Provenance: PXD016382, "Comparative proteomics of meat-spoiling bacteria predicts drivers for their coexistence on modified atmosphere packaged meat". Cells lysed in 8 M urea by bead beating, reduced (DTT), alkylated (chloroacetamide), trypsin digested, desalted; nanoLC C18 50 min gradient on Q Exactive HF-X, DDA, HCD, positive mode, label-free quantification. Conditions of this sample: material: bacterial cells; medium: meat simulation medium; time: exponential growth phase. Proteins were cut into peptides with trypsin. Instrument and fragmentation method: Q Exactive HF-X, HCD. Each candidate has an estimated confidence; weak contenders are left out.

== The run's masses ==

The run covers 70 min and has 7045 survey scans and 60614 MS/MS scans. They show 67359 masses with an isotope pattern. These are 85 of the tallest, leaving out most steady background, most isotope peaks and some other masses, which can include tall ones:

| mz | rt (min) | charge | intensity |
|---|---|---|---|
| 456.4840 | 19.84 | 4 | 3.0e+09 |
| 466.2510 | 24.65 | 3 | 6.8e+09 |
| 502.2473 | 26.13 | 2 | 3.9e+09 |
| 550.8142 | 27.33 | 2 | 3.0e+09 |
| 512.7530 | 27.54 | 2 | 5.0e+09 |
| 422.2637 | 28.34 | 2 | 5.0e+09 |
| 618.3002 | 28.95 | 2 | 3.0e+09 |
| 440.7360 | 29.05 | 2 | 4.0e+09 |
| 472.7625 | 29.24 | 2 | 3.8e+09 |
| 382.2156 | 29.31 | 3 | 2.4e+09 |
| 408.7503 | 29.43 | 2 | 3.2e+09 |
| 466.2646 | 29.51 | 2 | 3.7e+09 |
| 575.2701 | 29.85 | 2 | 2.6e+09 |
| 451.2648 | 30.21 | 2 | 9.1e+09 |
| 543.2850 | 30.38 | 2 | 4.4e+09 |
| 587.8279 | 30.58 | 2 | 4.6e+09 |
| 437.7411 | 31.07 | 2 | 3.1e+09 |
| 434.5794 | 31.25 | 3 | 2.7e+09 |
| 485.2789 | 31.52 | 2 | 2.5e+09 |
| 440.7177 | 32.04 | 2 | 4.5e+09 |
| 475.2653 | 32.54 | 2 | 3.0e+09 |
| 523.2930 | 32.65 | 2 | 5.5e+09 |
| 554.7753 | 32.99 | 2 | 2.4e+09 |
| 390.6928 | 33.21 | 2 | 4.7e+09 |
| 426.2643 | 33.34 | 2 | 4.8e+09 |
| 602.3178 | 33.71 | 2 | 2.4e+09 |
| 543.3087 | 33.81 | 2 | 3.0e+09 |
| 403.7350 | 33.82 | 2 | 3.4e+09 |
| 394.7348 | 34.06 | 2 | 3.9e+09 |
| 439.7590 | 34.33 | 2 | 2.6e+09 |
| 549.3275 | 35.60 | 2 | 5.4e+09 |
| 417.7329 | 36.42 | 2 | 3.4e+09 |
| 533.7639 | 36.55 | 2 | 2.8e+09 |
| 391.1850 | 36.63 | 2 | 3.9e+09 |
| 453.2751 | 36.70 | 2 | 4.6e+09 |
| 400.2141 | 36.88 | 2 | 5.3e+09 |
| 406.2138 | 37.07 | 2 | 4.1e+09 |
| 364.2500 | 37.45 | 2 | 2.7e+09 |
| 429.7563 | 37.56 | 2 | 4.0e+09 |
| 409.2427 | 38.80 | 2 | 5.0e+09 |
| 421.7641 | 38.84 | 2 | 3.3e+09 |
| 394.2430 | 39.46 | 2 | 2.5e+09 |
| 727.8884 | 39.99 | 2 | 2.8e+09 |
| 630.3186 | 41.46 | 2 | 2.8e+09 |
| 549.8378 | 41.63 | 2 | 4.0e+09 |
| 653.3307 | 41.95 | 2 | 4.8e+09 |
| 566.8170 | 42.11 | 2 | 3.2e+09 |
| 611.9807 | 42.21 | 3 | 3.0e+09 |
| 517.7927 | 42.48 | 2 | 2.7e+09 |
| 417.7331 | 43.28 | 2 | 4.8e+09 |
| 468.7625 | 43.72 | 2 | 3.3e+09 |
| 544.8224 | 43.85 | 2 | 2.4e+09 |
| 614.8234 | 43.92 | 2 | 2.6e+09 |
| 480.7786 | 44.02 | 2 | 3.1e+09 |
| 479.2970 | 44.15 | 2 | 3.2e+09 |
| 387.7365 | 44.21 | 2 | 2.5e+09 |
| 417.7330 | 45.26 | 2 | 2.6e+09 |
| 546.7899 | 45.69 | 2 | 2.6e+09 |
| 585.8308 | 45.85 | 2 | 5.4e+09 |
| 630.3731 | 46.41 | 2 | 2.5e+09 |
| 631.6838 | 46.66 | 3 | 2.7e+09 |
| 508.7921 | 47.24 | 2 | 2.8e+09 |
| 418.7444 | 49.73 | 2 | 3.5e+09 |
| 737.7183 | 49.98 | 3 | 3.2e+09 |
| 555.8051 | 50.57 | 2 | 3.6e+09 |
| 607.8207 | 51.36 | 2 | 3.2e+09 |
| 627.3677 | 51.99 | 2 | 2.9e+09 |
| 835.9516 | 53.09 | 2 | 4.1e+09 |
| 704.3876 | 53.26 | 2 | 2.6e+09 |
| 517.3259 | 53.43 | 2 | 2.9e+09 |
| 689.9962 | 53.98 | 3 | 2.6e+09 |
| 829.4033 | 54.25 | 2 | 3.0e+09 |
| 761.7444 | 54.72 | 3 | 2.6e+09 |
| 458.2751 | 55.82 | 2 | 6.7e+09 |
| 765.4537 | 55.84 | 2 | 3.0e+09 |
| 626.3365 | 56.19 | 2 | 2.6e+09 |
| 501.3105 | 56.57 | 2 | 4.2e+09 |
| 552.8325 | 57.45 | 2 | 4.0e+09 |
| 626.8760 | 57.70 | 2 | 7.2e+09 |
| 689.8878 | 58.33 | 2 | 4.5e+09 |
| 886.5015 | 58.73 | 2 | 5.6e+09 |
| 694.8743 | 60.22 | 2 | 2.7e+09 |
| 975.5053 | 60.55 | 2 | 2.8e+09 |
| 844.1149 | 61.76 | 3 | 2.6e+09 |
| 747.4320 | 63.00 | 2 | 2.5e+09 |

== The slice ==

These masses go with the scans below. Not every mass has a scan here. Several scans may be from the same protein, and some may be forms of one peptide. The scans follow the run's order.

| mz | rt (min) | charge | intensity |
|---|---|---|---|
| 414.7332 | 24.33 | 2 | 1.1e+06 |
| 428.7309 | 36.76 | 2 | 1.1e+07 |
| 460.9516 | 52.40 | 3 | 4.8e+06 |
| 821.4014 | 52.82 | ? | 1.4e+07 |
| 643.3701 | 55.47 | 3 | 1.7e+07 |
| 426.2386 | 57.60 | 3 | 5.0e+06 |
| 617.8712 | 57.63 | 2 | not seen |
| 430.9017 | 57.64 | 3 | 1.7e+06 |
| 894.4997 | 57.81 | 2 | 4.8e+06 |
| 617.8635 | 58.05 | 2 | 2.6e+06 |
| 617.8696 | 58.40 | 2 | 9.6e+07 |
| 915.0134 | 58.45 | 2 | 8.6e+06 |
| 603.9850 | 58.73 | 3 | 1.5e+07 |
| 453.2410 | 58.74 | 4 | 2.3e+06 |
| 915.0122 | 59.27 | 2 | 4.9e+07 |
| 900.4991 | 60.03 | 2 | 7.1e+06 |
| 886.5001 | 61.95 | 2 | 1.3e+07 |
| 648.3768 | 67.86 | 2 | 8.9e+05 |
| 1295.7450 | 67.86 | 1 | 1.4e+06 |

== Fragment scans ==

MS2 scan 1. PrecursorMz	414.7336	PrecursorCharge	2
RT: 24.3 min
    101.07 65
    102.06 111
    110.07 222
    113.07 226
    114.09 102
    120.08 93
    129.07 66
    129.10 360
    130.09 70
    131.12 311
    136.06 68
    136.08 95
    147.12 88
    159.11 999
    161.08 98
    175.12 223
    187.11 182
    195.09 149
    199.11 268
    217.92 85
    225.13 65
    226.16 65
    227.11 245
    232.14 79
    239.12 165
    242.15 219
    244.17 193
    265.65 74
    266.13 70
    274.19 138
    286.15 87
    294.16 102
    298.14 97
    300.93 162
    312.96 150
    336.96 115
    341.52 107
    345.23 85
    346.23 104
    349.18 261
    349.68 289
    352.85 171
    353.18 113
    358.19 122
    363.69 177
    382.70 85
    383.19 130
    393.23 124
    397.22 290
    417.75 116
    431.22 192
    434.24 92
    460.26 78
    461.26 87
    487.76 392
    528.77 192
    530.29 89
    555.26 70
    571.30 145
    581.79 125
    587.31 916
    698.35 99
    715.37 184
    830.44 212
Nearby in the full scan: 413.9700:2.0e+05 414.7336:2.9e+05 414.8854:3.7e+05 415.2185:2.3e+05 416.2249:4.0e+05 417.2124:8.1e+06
Peak identities:
175.12  y1 +R
393.23  y3 +AF
530.29  y4 +H
265.65  y4++
587.31  y5 +G
294.16  y5++
715.37  y6 +Q
358.19  y6++
242.15  b2 +LQ
698.35  y6-NH3
349.68  y6-NH3++
225.13  b2-NH3
266.13  int(GHA)
101.07  Imm-Q
110.07  Imm-H
120.08  Imm-F
Likeliest peptide: LQGHAFR (confidence 99%)
Source protein: Glyceraldehyde-3-phosphate dehydrogenase (gap, A0A9Q3XSZ6)

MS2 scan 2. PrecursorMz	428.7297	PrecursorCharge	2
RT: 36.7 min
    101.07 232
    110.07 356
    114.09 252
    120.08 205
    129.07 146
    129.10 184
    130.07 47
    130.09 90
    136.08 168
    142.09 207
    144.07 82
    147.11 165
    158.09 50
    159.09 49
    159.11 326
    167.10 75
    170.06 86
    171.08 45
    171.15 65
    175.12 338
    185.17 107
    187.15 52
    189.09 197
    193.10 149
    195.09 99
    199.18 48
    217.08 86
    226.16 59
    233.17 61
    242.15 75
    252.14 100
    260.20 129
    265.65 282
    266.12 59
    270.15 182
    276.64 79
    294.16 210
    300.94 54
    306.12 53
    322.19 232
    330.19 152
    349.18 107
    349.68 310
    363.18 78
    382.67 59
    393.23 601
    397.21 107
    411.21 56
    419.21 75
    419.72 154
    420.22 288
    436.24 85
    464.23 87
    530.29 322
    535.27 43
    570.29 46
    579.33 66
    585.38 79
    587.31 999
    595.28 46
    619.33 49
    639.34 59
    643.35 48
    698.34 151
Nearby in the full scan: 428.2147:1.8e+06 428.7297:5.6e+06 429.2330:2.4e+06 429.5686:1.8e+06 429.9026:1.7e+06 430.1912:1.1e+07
Against scan 1, this peptide measures about 27.99 Da heavier. Shared peaks include scan 1's y1, y3, y4, y4++, y5 and y5++. Moved by the same mass: scan 1's b2 to 270.15.
Peak identities:
175.12  y1 +R
322.19  y2 +F
393.23  y3 +A
530.29  y4 +H
265.65  y4++
587.31  y5 +G
294.16  y5++
142.09  b1 +(+27.99)-L
270.15  b2 +Q
464.23  b4 +GH
535.27  b5 +A
158.09  y1-NH3
570.29  y5-NH3
698.34  y6-NH3
349.68  y6-NH3++
252.14  b2-H2O
114.09  a1
242.15  a2
436.24  a4
419.72  parent-H2O++
420.22  parent-NH3++
167.10  int(GH-CO)
195.09  int(GH)
101.07  Imm-Q
110.07  Imm-H
120.08  Imm-F
Likeliest peptide: (+27.99)-LQGHAFR (confidence 85%)
Source protein: Glyceraldehyde-3-phosphate dehydrogenase (gap, A0A9Q3XSZ6)

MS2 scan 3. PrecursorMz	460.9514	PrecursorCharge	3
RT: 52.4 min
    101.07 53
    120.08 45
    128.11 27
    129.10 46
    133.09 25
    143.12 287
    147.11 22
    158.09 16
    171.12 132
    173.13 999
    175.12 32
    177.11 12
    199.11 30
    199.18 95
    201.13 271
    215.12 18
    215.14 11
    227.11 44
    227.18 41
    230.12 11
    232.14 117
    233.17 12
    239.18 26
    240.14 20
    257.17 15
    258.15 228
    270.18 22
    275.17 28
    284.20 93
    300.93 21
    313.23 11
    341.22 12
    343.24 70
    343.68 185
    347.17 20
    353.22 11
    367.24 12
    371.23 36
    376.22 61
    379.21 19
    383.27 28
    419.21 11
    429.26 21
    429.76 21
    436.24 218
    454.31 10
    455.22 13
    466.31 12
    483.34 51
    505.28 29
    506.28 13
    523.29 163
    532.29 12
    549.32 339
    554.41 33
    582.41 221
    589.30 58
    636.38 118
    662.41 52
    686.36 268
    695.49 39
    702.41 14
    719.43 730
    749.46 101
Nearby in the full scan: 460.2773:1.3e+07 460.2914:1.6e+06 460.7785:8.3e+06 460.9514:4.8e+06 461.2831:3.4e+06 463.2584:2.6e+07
Peak identities:
175.12  y1 +R
232.14  y2 +G
347.17  y3 +D
589.30  y5 +EL
686.36  y6 +P
343.68  y6++
313.23  b3 +KAI
483.34  b5 +GL
582.41  b6 +V
695.49  b7 +I
158.09  y1-NH3
215.12  y2-NH3
353.22  b4-NH3
177.11  b4-NH3++
466.31  b5-NH3
233.17  b5-H2O++
554.41  a6
Likeliest peptide: KAIGLVIPELDGR (confidence 99%)
Source protein: Glyceraldehyde-3-phosphate dehydrogenase (gap, A0A9Q3XSZ6)

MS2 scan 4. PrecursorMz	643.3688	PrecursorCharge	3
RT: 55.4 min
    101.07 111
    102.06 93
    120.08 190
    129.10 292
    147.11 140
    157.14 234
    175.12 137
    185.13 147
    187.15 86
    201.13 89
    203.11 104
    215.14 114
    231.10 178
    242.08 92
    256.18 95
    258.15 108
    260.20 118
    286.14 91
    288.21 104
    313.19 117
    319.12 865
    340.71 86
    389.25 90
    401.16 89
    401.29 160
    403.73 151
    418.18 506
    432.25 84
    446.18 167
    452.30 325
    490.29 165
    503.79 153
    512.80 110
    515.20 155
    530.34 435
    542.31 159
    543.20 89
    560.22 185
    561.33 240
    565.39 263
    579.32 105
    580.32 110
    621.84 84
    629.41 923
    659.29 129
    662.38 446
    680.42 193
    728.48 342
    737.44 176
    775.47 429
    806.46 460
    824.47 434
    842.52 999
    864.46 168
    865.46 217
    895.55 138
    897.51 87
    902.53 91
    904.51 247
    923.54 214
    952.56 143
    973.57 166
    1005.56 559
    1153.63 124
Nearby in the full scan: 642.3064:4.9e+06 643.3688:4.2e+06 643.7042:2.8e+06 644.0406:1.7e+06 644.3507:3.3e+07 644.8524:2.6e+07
Peak identities:
147.11  y1 +K
389.25  y3 +LE
490.29  y4 +T
561.33  y5 +A
662.38  y6 +T
775.47  y7 +L
904.51  y8 +E
1005.56  y9 +T
452.30  b4
565.39  b5 +I
680.42  b6 +D
340.71  b6++
737.44  b7 +G
824.47  b8 +S
923.54  b9 +V
512.80  b10++ +T
1153.63  b11 +E
129.10  y1-H2O
258.15  y2-H2O
120.08  b2-NH3++
806.46  b8-H2O
403.73  b8-H2O++
503.79  b10-H2O++
895.55  a9
286.14  int(IDG)
102.06  Imm-E
Likeliest peptide: RVPVIDGSVTELTATLEK (confidence 99%)
Source protein: Glyceraldehyde-3-phosphate dehydrogenase (gap, A0A9Q3XSZ6)

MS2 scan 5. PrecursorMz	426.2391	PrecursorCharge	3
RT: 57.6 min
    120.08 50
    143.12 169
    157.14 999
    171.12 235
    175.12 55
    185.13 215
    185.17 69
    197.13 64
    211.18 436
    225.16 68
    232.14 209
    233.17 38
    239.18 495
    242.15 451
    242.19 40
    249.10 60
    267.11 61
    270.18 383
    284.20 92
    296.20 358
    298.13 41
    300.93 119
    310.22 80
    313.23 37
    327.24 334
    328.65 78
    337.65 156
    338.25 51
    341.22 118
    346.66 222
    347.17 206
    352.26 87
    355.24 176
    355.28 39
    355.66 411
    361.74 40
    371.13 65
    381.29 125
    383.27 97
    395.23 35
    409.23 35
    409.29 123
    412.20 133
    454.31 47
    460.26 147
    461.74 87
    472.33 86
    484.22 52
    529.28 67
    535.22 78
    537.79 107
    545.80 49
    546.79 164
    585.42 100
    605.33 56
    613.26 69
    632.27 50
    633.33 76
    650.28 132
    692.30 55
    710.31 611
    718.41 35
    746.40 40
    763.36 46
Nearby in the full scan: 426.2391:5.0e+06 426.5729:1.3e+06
Relative to scan 3, this peptide measures about 104.14 Da lighter. Shared peaks include scan 3's y1, y2 and y3.
Peak identities:
175.12  y1 +R
232.14  y2 +G
347.17  y3 +D
460.26  y4 +L
613.26  y5 +E(+23.96)
710.31  y6 +P
355.66  y6++
412.20  y7++ +I
461.74  y8++ +V
546.79  y10++ +GL
185.13  b2 +AI
242.15  b3 +G
355.24  b4 +L
454.31  b5 +V
298.13  y5-H2O++
692.30  y6-H2O
346.66  y6-H2O++
537.79  y10-H2O++
157.14  a2
327.24  a4
143.12  int(IG-CO)
171.12  int(IG)
270.18  int(GLV)
284.20  int(IGL)
310.22  int(VIP)
383.27  int(IGLV)
Likeliest peptide: AIGLVIPELDGR and an aluminium ion in place of three protons (+23.958 Da), position not fixed by the fragments (confidence 90%)
Source protein: Glyceraldehyde-3-phosphate dehydrogenase (gap, A0A9Q3XSZ6)

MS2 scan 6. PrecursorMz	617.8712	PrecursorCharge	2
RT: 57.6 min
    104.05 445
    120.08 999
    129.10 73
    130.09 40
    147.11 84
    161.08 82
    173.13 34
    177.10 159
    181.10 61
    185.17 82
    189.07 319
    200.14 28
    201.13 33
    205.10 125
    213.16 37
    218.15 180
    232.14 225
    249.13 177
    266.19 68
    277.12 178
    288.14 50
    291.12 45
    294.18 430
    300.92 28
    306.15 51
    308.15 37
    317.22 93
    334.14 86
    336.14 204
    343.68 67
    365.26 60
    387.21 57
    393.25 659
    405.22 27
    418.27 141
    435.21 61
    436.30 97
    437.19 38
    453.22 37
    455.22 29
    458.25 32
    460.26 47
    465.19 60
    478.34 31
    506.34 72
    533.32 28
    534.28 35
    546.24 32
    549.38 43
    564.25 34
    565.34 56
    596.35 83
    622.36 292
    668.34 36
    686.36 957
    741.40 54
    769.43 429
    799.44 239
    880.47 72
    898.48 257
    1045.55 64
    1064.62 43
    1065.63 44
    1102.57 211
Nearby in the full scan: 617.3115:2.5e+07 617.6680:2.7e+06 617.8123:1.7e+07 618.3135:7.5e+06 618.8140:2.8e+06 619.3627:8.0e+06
Peak identities: none
Likeliest peptide: none found

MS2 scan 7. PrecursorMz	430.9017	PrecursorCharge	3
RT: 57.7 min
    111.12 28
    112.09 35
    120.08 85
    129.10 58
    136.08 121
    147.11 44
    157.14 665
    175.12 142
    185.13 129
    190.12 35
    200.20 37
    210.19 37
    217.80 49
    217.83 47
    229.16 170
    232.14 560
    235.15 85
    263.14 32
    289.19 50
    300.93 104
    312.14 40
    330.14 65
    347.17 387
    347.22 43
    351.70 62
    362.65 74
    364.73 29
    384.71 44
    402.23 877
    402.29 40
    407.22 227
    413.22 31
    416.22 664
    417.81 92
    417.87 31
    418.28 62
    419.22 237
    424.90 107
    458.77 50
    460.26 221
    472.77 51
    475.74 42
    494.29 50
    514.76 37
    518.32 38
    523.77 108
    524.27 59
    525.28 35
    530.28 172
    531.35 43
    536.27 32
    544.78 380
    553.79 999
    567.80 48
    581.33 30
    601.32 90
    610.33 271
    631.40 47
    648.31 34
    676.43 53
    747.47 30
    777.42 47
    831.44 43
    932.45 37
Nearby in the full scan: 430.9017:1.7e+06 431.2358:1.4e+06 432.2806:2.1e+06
Compared with scan 5, this peptide measures about 13.99 Da heavier. The peaks in common include scan 5's b2, y1, y2, y3 and y4. Shifted by that mass, divided by the ion's charge: scan 5's y6++ to 362.65, y10++ to 553.79.
Peak identities:
175.12  y1 +R
232.14  y2 +G
347.17  y3 +D
460.26  y4 +L
362.65  y6++ +PE(+37.95)
525.28  y9++ +LVI
553.79  y10++ +G
610.33  y11++ +I
407.22  y11+++
185.13  b2 +AI
831.44  b8
330.14  y3-NH3
544.78  y10-H2O++
601.32  y11-H2O++
157.14  a2
424.90  parent-H2O+++
112.09  Imm-R-NH3
Likeliest peptide: AIGLVIPELDGR and a calcium ion in place of two protons (+37.947 Da), position not fixed by the fragments (confidence 90%)
Source protein: Glyceraldehyde-3-phosphate dehydrogenase (gap, A0A9Q3XSZ6)

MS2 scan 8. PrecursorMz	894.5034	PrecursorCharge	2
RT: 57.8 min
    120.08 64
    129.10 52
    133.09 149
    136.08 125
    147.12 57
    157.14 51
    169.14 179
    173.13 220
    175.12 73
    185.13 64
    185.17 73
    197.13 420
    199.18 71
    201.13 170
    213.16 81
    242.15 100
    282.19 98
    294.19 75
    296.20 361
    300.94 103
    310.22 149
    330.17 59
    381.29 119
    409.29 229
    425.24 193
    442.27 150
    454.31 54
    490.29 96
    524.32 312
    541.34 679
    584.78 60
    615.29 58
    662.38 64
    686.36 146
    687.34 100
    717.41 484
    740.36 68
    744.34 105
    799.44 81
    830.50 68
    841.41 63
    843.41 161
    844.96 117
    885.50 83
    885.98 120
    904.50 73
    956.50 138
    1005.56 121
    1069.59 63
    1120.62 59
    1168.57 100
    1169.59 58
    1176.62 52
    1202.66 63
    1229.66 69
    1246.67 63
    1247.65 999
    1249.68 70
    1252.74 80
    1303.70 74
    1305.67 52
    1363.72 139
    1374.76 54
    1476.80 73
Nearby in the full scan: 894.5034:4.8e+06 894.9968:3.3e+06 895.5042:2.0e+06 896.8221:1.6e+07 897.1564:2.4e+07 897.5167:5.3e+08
Peak identities: none
Likeliest peptide: unassigned

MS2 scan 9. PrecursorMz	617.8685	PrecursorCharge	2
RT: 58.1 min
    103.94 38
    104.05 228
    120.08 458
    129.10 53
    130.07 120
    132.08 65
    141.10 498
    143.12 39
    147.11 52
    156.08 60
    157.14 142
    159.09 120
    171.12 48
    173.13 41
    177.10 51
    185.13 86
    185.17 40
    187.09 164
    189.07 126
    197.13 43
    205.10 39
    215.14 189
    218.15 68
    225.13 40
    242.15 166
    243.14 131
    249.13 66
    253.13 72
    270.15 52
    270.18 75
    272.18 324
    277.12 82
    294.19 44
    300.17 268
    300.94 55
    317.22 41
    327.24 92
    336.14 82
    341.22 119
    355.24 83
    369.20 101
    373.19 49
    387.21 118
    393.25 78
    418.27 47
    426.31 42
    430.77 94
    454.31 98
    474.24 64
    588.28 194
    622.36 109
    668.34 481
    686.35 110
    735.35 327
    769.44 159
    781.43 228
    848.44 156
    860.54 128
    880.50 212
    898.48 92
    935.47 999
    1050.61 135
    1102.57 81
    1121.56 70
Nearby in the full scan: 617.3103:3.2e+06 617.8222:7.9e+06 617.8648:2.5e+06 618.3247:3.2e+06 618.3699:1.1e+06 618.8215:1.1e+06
Peak identities:
668.34  y6
781.43  y7 +I
880.50  y8 +V
1050.61  y10 +GL
185.13  b2 +AI
242.15  b3 +G
355.24  b4 +L
454.31  b5 +V
157.14  a2
327.24  a4
426.31  a5
Likeliest peptide: AIGLVIPELD(-18.01)GR (confidence 25%); AIGLVIPE(-18.01)LDGR (confidence 10%)
Same sequence; the site is what is uncertain.
Source protein: Glyceraldehyde-3-phosphate dehydrogenase (gap, A0A9Q3XSZ6), if the peptide is right

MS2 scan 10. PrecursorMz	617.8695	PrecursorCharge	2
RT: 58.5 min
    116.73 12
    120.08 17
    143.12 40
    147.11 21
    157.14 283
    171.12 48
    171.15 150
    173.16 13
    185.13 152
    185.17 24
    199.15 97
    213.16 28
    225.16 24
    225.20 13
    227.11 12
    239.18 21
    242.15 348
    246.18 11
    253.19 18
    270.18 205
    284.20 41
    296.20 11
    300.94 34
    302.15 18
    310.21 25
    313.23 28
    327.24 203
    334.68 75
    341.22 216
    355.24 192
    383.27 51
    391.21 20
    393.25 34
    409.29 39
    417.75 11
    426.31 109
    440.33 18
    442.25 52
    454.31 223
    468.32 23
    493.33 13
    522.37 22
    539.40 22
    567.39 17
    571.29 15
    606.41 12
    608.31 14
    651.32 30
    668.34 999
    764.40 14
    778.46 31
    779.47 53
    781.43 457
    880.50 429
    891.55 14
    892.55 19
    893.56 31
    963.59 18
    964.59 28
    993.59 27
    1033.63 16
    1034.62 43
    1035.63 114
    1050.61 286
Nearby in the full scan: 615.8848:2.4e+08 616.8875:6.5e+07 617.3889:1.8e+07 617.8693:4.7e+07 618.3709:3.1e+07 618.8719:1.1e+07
Relative to scan 5, the neutral mass is about 41.97 Da lighter. Recurring here: that scan's b2, b3, b4 and b5. Moved by the same mass, divided by the ion's charge: scan 5's y5 to 571.29, y6 to 668.34, y6++ to 334.68.
Peak identities:
442.25  y4
571.29  y5 +E
668.34  y6 +P
334.68  y6++
781.43  y7 +I
880.50  y8 +V
993.59  y9 +L
1050.61  y10 +G
185.13  b2 +AI
242.15  b3 +G
355.24  b4 +L
454.31  b5 +V
567.39  b6 +I
651.32  y6-NH3
764.40  y7-NH3
157.14  a2
327.24  a4
426.31  a5
539.40  a6
143.12  int(IG-CO)
171.12  int(IG)
185.17  int(LV-CO)
213.16  int(LV)
227.11  int(PE)
270.18  int(GLV)
284.20  int(IGL)
310.21  int(VIP)
383.27  int(IGLV)
Likeliest peptide: AIGLVIPELD(-18.01)GR (confidence 85%)
Source protein: Glyceraldehyde-3-phosphate dehydrogenase (gap, A0A9Q3XSZ6)

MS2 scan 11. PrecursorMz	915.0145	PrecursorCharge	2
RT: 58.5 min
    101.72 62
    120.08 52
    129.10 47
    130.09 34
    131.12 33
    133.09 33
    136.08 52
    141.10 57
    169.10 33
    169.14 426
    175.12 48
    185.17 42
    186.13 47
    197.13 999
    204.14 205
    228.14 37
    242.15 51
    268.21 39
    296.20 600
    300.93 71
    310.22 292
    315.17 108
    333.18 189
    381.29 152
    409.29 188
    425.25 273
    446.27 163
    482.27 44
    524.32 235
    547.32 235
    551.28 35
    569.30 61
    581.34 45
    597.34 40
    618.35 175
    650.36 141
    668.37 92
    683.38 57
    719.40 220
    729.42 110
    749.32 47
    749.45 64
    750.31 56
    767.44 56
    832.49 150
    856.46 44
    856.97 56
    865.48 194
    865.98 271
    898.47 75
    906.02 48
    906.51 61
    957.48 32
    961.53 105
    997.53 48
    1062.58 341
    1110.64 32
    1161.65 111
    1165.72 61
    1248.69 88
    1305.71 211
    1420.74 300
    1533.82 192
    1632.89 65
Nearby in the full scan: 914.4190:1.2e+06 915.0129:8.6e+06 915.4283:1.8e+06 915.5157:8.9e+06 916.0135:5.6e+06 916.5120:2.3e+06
Peak identities:
204.14  y1 +K(+57.02)
333.18  y2 +E
446.27  y3 +L
547.32  y4 +T
618.35  y5 +A
719.40  y6 +T
832.49  y7 +L
961.53  y8 +E
1062.58  y9 +T
1161.65  y10 +V
1248.69  y11 +S
1305.71  y12 +G
1420.74  y13 +D
1533.82  y14 +I
1632.89  y15 +V
865.48  y16++ +P
197.13  b2 +VP
296.20  b3 +V
409.29  b4 +I
524.32  b5 +D
581.34  b6 +G
668.37  b7 +S
767.44  b8 +V
997.53  b10 +TE
186.13  y1-H2O
315.17  y2-H2O
856.97  y16-NH3++
650.36  b7-H2O
169.14  a2
268.21  a3
381.29  a4
310.22  int(PVI)
425.25  int(PVID)
482.27  int(PVIDG)
569.30  int(PVIDGS)
865.98  y16++ isotope
Likeliest peptide: VPVIDGSVTELTATLEK(+57.02) (confidence 50%); VPVIDGSVTELTATLE(+57.02)K (confidence 25%)
Same sequence; the site is what is uncertain.
Source protein: Glyceraldehyde-3-phosphate dehydrogenase (gap, A0A9Q3XSZ6), if the peptide is right

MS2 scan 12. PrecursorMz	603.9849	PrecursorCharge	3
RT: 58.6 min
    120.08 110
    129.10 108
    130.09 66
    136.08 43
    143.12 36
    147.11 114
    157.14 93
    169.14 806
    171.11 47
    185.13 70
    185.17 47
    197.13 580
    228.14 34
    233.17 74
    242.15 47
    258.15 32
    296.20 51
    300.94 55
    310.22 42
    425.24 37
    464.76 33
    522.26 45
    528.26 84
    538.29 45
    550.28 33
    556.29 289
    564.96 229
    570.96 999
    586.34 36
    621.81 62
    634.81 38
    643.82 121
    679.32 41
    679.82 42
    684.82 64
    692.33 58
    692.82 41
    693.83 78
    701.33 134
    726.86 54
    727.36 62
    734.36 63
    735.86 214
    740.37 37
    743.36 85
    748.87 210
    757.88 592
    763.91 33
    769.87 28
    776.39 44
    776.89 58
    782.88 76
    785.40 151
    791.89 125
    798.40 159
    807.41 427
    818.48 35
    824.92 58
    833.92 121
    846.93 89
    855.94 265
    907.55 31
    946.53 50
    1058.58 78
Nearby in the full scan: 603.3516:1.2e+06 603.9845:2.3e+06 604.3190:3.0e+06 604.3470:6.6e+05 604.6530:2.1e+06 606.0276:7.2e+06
Peak identities:
147.11  y1 +K
522.26  y9++
643.82  y12++ +GSV
701.33  y13++ +D
757.88  y14++ +I
807.41  y15++ +V
855.94  y16++ +P
570.96  y16+++
197.13  b2 +VP
296.20  b3 +V
129.10  y1-H2O
130.09  y1-NH3
258.15  y2-H2O
634.81  y12-H2O++
692.33  y13-H2O++
692.82  y13-NH3++
748.87  y14-H2O++
798.40  y15-H2O++
846.93  y16-H2O++
169.14  a2
310.22  int(PVI)
425.24  int(PVID)
Likeliest peptide: VPVIDGSVTELTATLEK with a calcium ion in place of two protons (+37.947 Da) (unlocalised) (confidence 40%)
Source protein: Glyceraldehyde-3-phosphate dehydrogenase (gap, A0A9Q3XSZ6), if the peptide is right

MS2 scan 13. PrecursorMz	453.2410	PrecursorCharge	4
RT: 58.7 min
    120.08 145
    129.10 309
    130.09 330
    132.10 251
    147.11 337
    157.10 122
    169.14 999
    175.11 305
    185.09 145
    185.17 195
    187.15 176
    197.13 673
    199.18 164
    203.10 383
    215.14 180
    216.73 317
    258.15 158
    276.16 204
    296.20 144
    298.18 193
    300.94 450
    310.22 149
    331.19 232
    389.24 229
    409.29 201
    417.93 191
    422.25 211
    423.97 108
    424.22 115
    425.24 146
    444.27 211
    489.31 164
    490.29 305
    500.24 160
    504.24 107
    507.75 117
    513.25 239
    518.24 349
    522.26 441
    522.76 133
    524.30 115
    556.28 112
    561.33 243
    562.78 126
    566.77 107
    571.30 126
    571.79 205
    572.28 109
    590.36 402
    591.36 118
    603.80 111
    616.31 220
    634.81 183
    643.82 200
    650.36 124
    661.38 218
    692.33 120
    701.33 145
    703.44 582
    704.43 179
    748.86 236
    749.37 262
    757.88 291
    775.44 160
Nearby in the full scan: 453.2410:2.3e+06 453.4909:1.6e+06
Relative to scan 4, the neutral mass is about 118.15 Da lighter. Shared peaks include that scan's y1, y3, y4 and y5.
Peak identities:
147.11  y1 +K
276.16  y2 +E
389.24  y3 +L
490.29  y4 +T
561.33  y5 +A
522.26  y9++
571.79  y10++ +V
643.82  y12++ +GS
701.33  y13++ +D
757.88  y14++ +I
197.13  b2 +VP
296.20  b3 +V
409.29  b4 +I
129.10  y1-H2O
130.09  y1-NH3
258.15  y2-H2O
513.25  y9-H2O++
562.78  y10-H2O++
634.81  y12-H2O++
692.33  y13-H2O++
748.86  y14-H2O++
749.37  y14-NH3++
650.36  b7-H2O
169.14  a2
187.15  int(LT-CO)
215.14  int(LT)
310.22  int(PVI)
425.24  int(PVID)
Likeliest peptide: VPVIDGSVTELTATLEK plus a calcium ion in place of two protons (+37.947 Da), site not determined (confidence 90%)
Source protein: Glyceraldehyde-3-phosphate dehydrogenase (gap, A0A9Q3XSZ6)

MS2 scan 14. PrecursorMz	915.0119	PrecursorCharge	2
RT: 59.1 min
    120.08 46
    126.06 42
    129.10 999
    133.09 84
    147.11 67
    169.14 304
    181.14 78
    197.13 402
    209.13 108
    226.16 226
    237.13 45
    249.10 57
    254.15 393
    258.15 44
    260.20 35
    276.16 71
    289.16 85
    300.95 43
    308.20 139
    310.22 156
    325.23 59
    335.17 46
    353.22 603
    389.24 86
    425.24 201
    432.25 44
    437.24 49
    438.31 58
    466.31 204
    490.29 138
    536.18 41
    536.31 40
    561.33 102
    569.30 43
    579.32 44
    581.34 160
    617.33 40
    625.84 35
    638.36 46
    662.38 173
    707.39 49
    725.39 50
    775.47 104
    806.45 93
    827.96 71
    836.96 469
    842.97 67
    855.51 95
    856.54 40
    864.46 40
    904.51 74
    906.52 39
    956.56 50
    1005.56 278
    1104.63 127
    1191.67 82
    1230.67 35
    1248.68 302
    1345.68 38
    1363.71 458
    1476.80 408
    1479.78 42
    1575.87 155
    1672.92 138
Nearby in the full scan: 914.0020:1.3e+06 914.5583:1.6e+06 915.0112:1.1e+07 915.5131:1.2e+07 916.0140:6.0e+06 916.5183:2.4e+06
Relative to scan 13, the neutral mass is about 19.07 Da heavier. Shared peaks include scan 13's y1, y2, y3, y4 and y5.
Peak identities:
147.11  y1 +K
276.16  y2 +E
389.24  y3 +L
490.29  y4 +T
561.33  y5 +A
662.38  y6 +T
775.47  y7 +L
904.51  y8 +E
1005.56  y9 +T
1104.63  y10 +V
1191.67  y11 +S
1248.68  y12 +G
1363.71  y13 +D
1476.80  y14 +I
1575.87  y15 +V
1672.92  y16 +P
836.96  y16++
254.15  b2 +(+57.02)-VP
353.22  b3 +V
466.31  b4 +I
581.34  b5 +D
638.36  b6 +G
725.39  b7 +S
258.15  y2-H2O
1230.67  y12-H2O
827.96  y16-H2O++
707.39  b7-H2O
806.45  b8-H2O
129.10  a1
226.16  a2
325.23  a3
438.31  a4
169.14  int(PV-CO)
197.13  int(PV)
310.22  int(PVI)
425.24  int(PVID)
569.30  int(PVIDGS)
Likeliest peptide: (+57.02)-VPVIDGSVTELTATLEK (confidence 85%)
Source protein: Glyceraldehyde-3-phosphate dehydrogenase (gap, A0A9Q3XSZ6)

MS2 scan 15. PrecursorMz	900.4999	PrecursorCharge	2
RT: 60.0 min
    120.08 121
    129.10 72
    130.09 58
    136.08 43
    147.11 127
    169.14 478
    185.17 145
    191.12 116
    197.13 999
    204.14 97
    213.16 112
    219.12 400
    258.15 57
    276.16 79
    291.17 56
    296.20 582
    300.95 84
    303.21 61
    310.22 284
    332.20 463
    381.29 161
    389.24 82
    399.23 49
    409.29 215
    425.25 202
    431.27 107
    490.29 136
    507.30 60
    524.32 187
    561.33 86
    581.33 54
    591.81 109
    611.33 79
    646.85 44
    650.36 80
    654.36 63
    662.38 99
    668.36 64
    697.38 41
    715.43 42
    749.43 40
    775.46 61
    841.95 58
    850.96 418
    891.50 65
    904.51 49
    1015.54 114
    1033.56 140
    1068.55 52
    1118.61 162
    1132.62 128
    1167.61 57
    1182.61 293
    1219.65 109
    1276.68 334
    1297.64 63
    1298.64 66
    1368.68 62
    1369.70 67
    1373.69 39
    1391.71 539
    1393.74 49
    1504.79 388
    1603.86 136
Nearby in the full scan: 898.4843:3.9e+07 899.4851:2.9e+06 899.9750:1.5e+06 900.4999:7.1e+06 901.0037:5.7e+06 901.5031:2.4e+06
Against scan 13, this peptide measures about 9.95 Da lighter. Recurring here: scan 13's b2, b3, b4, y1, y2, y3, y4 and y5.
Peak identities:
147.11  y1 +K
276.16  y2 +E
389.24  y3 +L
490.29  y4 +T
561.33  y5 +A
662.38  y6 +T
775.46  y7 +L
904.51  y8 +E
1033.56  y9 +T(+27.99)
1132.62  y10 +V
1219.65  y11 +S
1276.68  y12 +G
1391.71  y13 +D
1504.79  y14 +I
1603.86  y15 +V
850.96  y16++ +P
197.13  b2 +VP
296.20  b3 +V
409.29  b4 +I
524.32  b5 +D
581.33  b6 +G
668.36  b7 +S
129.10  y1-H2O
130.09  y1-NH3
258.15  y2-H2O
1015.54  y9-H2O
1373.69  y13-H2O
841.95  y16-H2O++
650.36  b7-H2O
749.43  b8-H2O
1393.74  b14-H2O
169.14  a2
381.29  a4
891.50  parent-H2O++
185.17  int(VI-CO)
213.16  int(VI)
310.22  int(PVI)
425.25  int(PVID)
Likeliest peptide: VPVIDGSVT(+27.99)ELTATLEK (confidence 90%)
Source protein: Glyceraldehyde-3-phosphate dehydrogenase (gap, A0A9Q3XSZ6)

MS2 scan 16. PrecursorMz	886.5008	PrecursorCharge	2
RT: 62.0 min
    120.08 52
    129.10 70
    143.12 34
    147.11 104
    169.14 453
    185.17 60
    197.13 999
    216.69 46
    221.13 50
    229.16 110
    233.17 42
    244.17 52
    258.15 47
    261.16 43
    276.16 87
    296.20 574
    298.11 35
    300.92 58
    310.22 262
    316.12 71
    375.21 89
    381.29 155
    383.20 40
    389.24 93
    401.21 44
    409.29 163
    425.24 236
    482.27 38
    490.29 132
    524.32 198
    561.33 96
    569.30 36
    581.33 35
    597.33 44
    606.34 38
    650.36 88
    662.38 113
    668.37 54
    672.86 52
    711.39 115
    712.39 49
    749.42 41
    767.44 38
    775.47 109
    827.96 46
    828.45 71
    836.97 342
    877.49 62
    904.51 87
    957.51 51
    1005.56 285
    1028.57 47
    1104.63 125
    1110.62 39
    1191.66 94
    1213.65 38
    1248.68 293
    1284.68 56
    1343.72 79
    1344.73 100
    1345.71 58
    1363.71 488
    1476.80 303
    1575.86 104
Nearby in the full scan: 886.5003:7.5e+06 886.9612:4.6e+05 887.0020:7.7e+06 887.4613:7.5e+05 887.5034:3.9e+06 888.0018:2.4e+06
Compared with scan 15, this peptide measures about 28.00 Da lighter. The peaks in common include scan 15's y1, y2, y3, y4, y5, y6, y7 and y8. Moved by the same mass: that scan's y9 to 1005.56, y10 to 1104.63, y11 to 1191.66, y12 to 1248.68, y13 to 1363.71.
Peak identities:
147.11  y1 +K
276.16  y2 +E
389.24  y3 +L
490.29  y4 +T
561.33  y5 +A
662.38  y6 +T
775.47  y7 +L
904.51  y8 +E
1005.56  y9 +T
1104.63  y10 +V
1191.66  y11 +S
1248.68  y12 +G
1363.71  y13 +D
1476.80  y14 +I
1575.86  y15 +V
836.97  y16++ +P
197.13  b2 +VP
296.20  b3 +V
409.29  b4 +I
524.32  b5 +D
581.33  b6 +G
668.37  b7 +S
767.44  b8 +V
1110.62  b11 +TEL
129.10  y1-H2O
258.15  y2-H2O
1345.71  y13-H2O
827.96  y16-H2O++
828.45  y16-NH3++
650.36  b7-H2O
169.14  a2
381.29  a4
877.49  parent-H2O++
310.22  int(PVI)
425.24  int(PVID)
482.27  int(PVIDG)
569.30  int(PVIDGS)
Likeliest peptide: VPVIDGSVTELTATLEK (confidence 99%)
Source protein: Glyceraldehyde-3-phosphate dehydrogenase (gap, A0A9Q3XSZ6)

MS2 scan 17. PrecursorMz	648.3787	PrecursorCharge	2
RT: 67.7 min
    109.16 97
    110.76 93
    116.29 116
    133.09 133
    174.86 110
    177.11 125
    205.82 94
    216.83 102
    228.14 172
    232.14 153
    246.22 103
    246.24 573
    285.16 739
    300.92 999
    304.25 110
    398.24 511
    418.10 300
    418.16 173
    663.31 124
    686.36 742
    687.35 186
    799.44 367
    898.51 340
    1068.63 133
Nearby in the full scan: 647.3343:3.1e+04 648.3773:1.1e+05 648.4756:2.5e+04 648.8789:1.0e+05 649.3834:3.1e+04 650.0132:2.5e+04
Against scan 3, this peptide measures about 85.09 Da lighter. Shared peaks include that scan's y2 and y6. Moved by the same mass: that scan's b3 to 228.14 (b2 here), b5 to 398.24 (b4 here).
Peak identities:
232.14  y2 +GR
686.36  y6
799.44  y7 +I
898.51  y8 +V
1068.63  y10 +GL
228.14  b2 +(+43.01)-AI
285.16  b3 +G
398.24  b4 +L
Likeliest peptide: (+43.01)-AIGLVIPELDGR (confidence 85%)
Source protein: Glyceraldehyde-3-phosphate dehydrogenase (gap, A0A9Q3XSZ6)

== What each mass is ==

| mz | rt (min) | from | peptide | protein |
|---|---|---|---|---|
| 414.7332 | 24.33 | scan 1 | LQGHAFR | gap |
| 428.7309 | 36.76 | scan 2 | (+27.99)-LQGHAFR | gap |
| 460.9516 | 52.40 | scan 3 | KAIGLVIPELDGR | gap |
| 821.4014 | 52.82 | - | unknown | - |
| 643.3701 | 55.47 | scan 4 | RVPVIDGSVTELTATLEK | gap |
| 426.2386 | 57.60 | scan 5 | AIGLVIPELDGR with an aluminium ion in place of three protons (+23.958 Da); the site is not settled | gap |
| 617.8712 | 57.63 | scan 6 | unknown | - |
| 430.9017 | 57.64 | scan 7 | AIGLVIPELDGR with a calcium ion in place of two protons (+37.947 Da); the site is not settled | gap |
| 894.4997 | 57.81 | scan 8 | unknown | - |
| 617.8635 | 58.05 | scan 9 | AIGLVIPELD(-18.01)GR (only a guess) | gap, if the peptide is right |
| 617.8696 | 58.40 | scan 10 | AIGLVIPELD(-18.01)GR | gap |
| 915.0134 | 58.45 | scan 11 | VPVIDGSVTELTATLEK(+57.02) (only a guess) | gap, if the peptide is right |
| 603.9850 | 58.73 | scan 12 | VPVIDGSVTELTATLEK, carrying a calcium ion in place of two protons (+37.947 Da) at an undetermined site (only a guess) | gap, if the peptide is right |
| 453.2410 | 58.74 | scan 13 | VPVIDGSVTELTATLEK with a calcium ion in place of two protons (+37.947 Da); the site is not settled | gap |
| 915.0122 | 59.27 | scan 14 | (+57.02)-VPVIDGSVTELTATLEK | gap |
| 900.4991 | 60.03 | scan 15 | VPVIDGSVT(+27.99)ELTATLEK | gap |
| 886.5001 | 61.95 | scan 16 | VPVIDGSVTELTATLEK | gap |
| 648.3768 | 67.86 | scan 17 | (+43.01)-AIGLVIPELDGR | gap |
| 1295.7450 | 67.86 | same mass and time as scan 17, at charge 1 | (+43.01)-AIGLVIPELDGR | gap |

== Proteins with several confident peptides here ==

- Scans 1, 2, 3, 4, 5, 7, 10, 13, 14, 15, 16 and 17: 5 peptides of Glyceraldehyde-3-phosphate dehydrogenase (gap, A0A9Q3XSZ6). These scans cover residues 220-256 of its 338 residues. Scans 9, 11 and 12 may belong here too.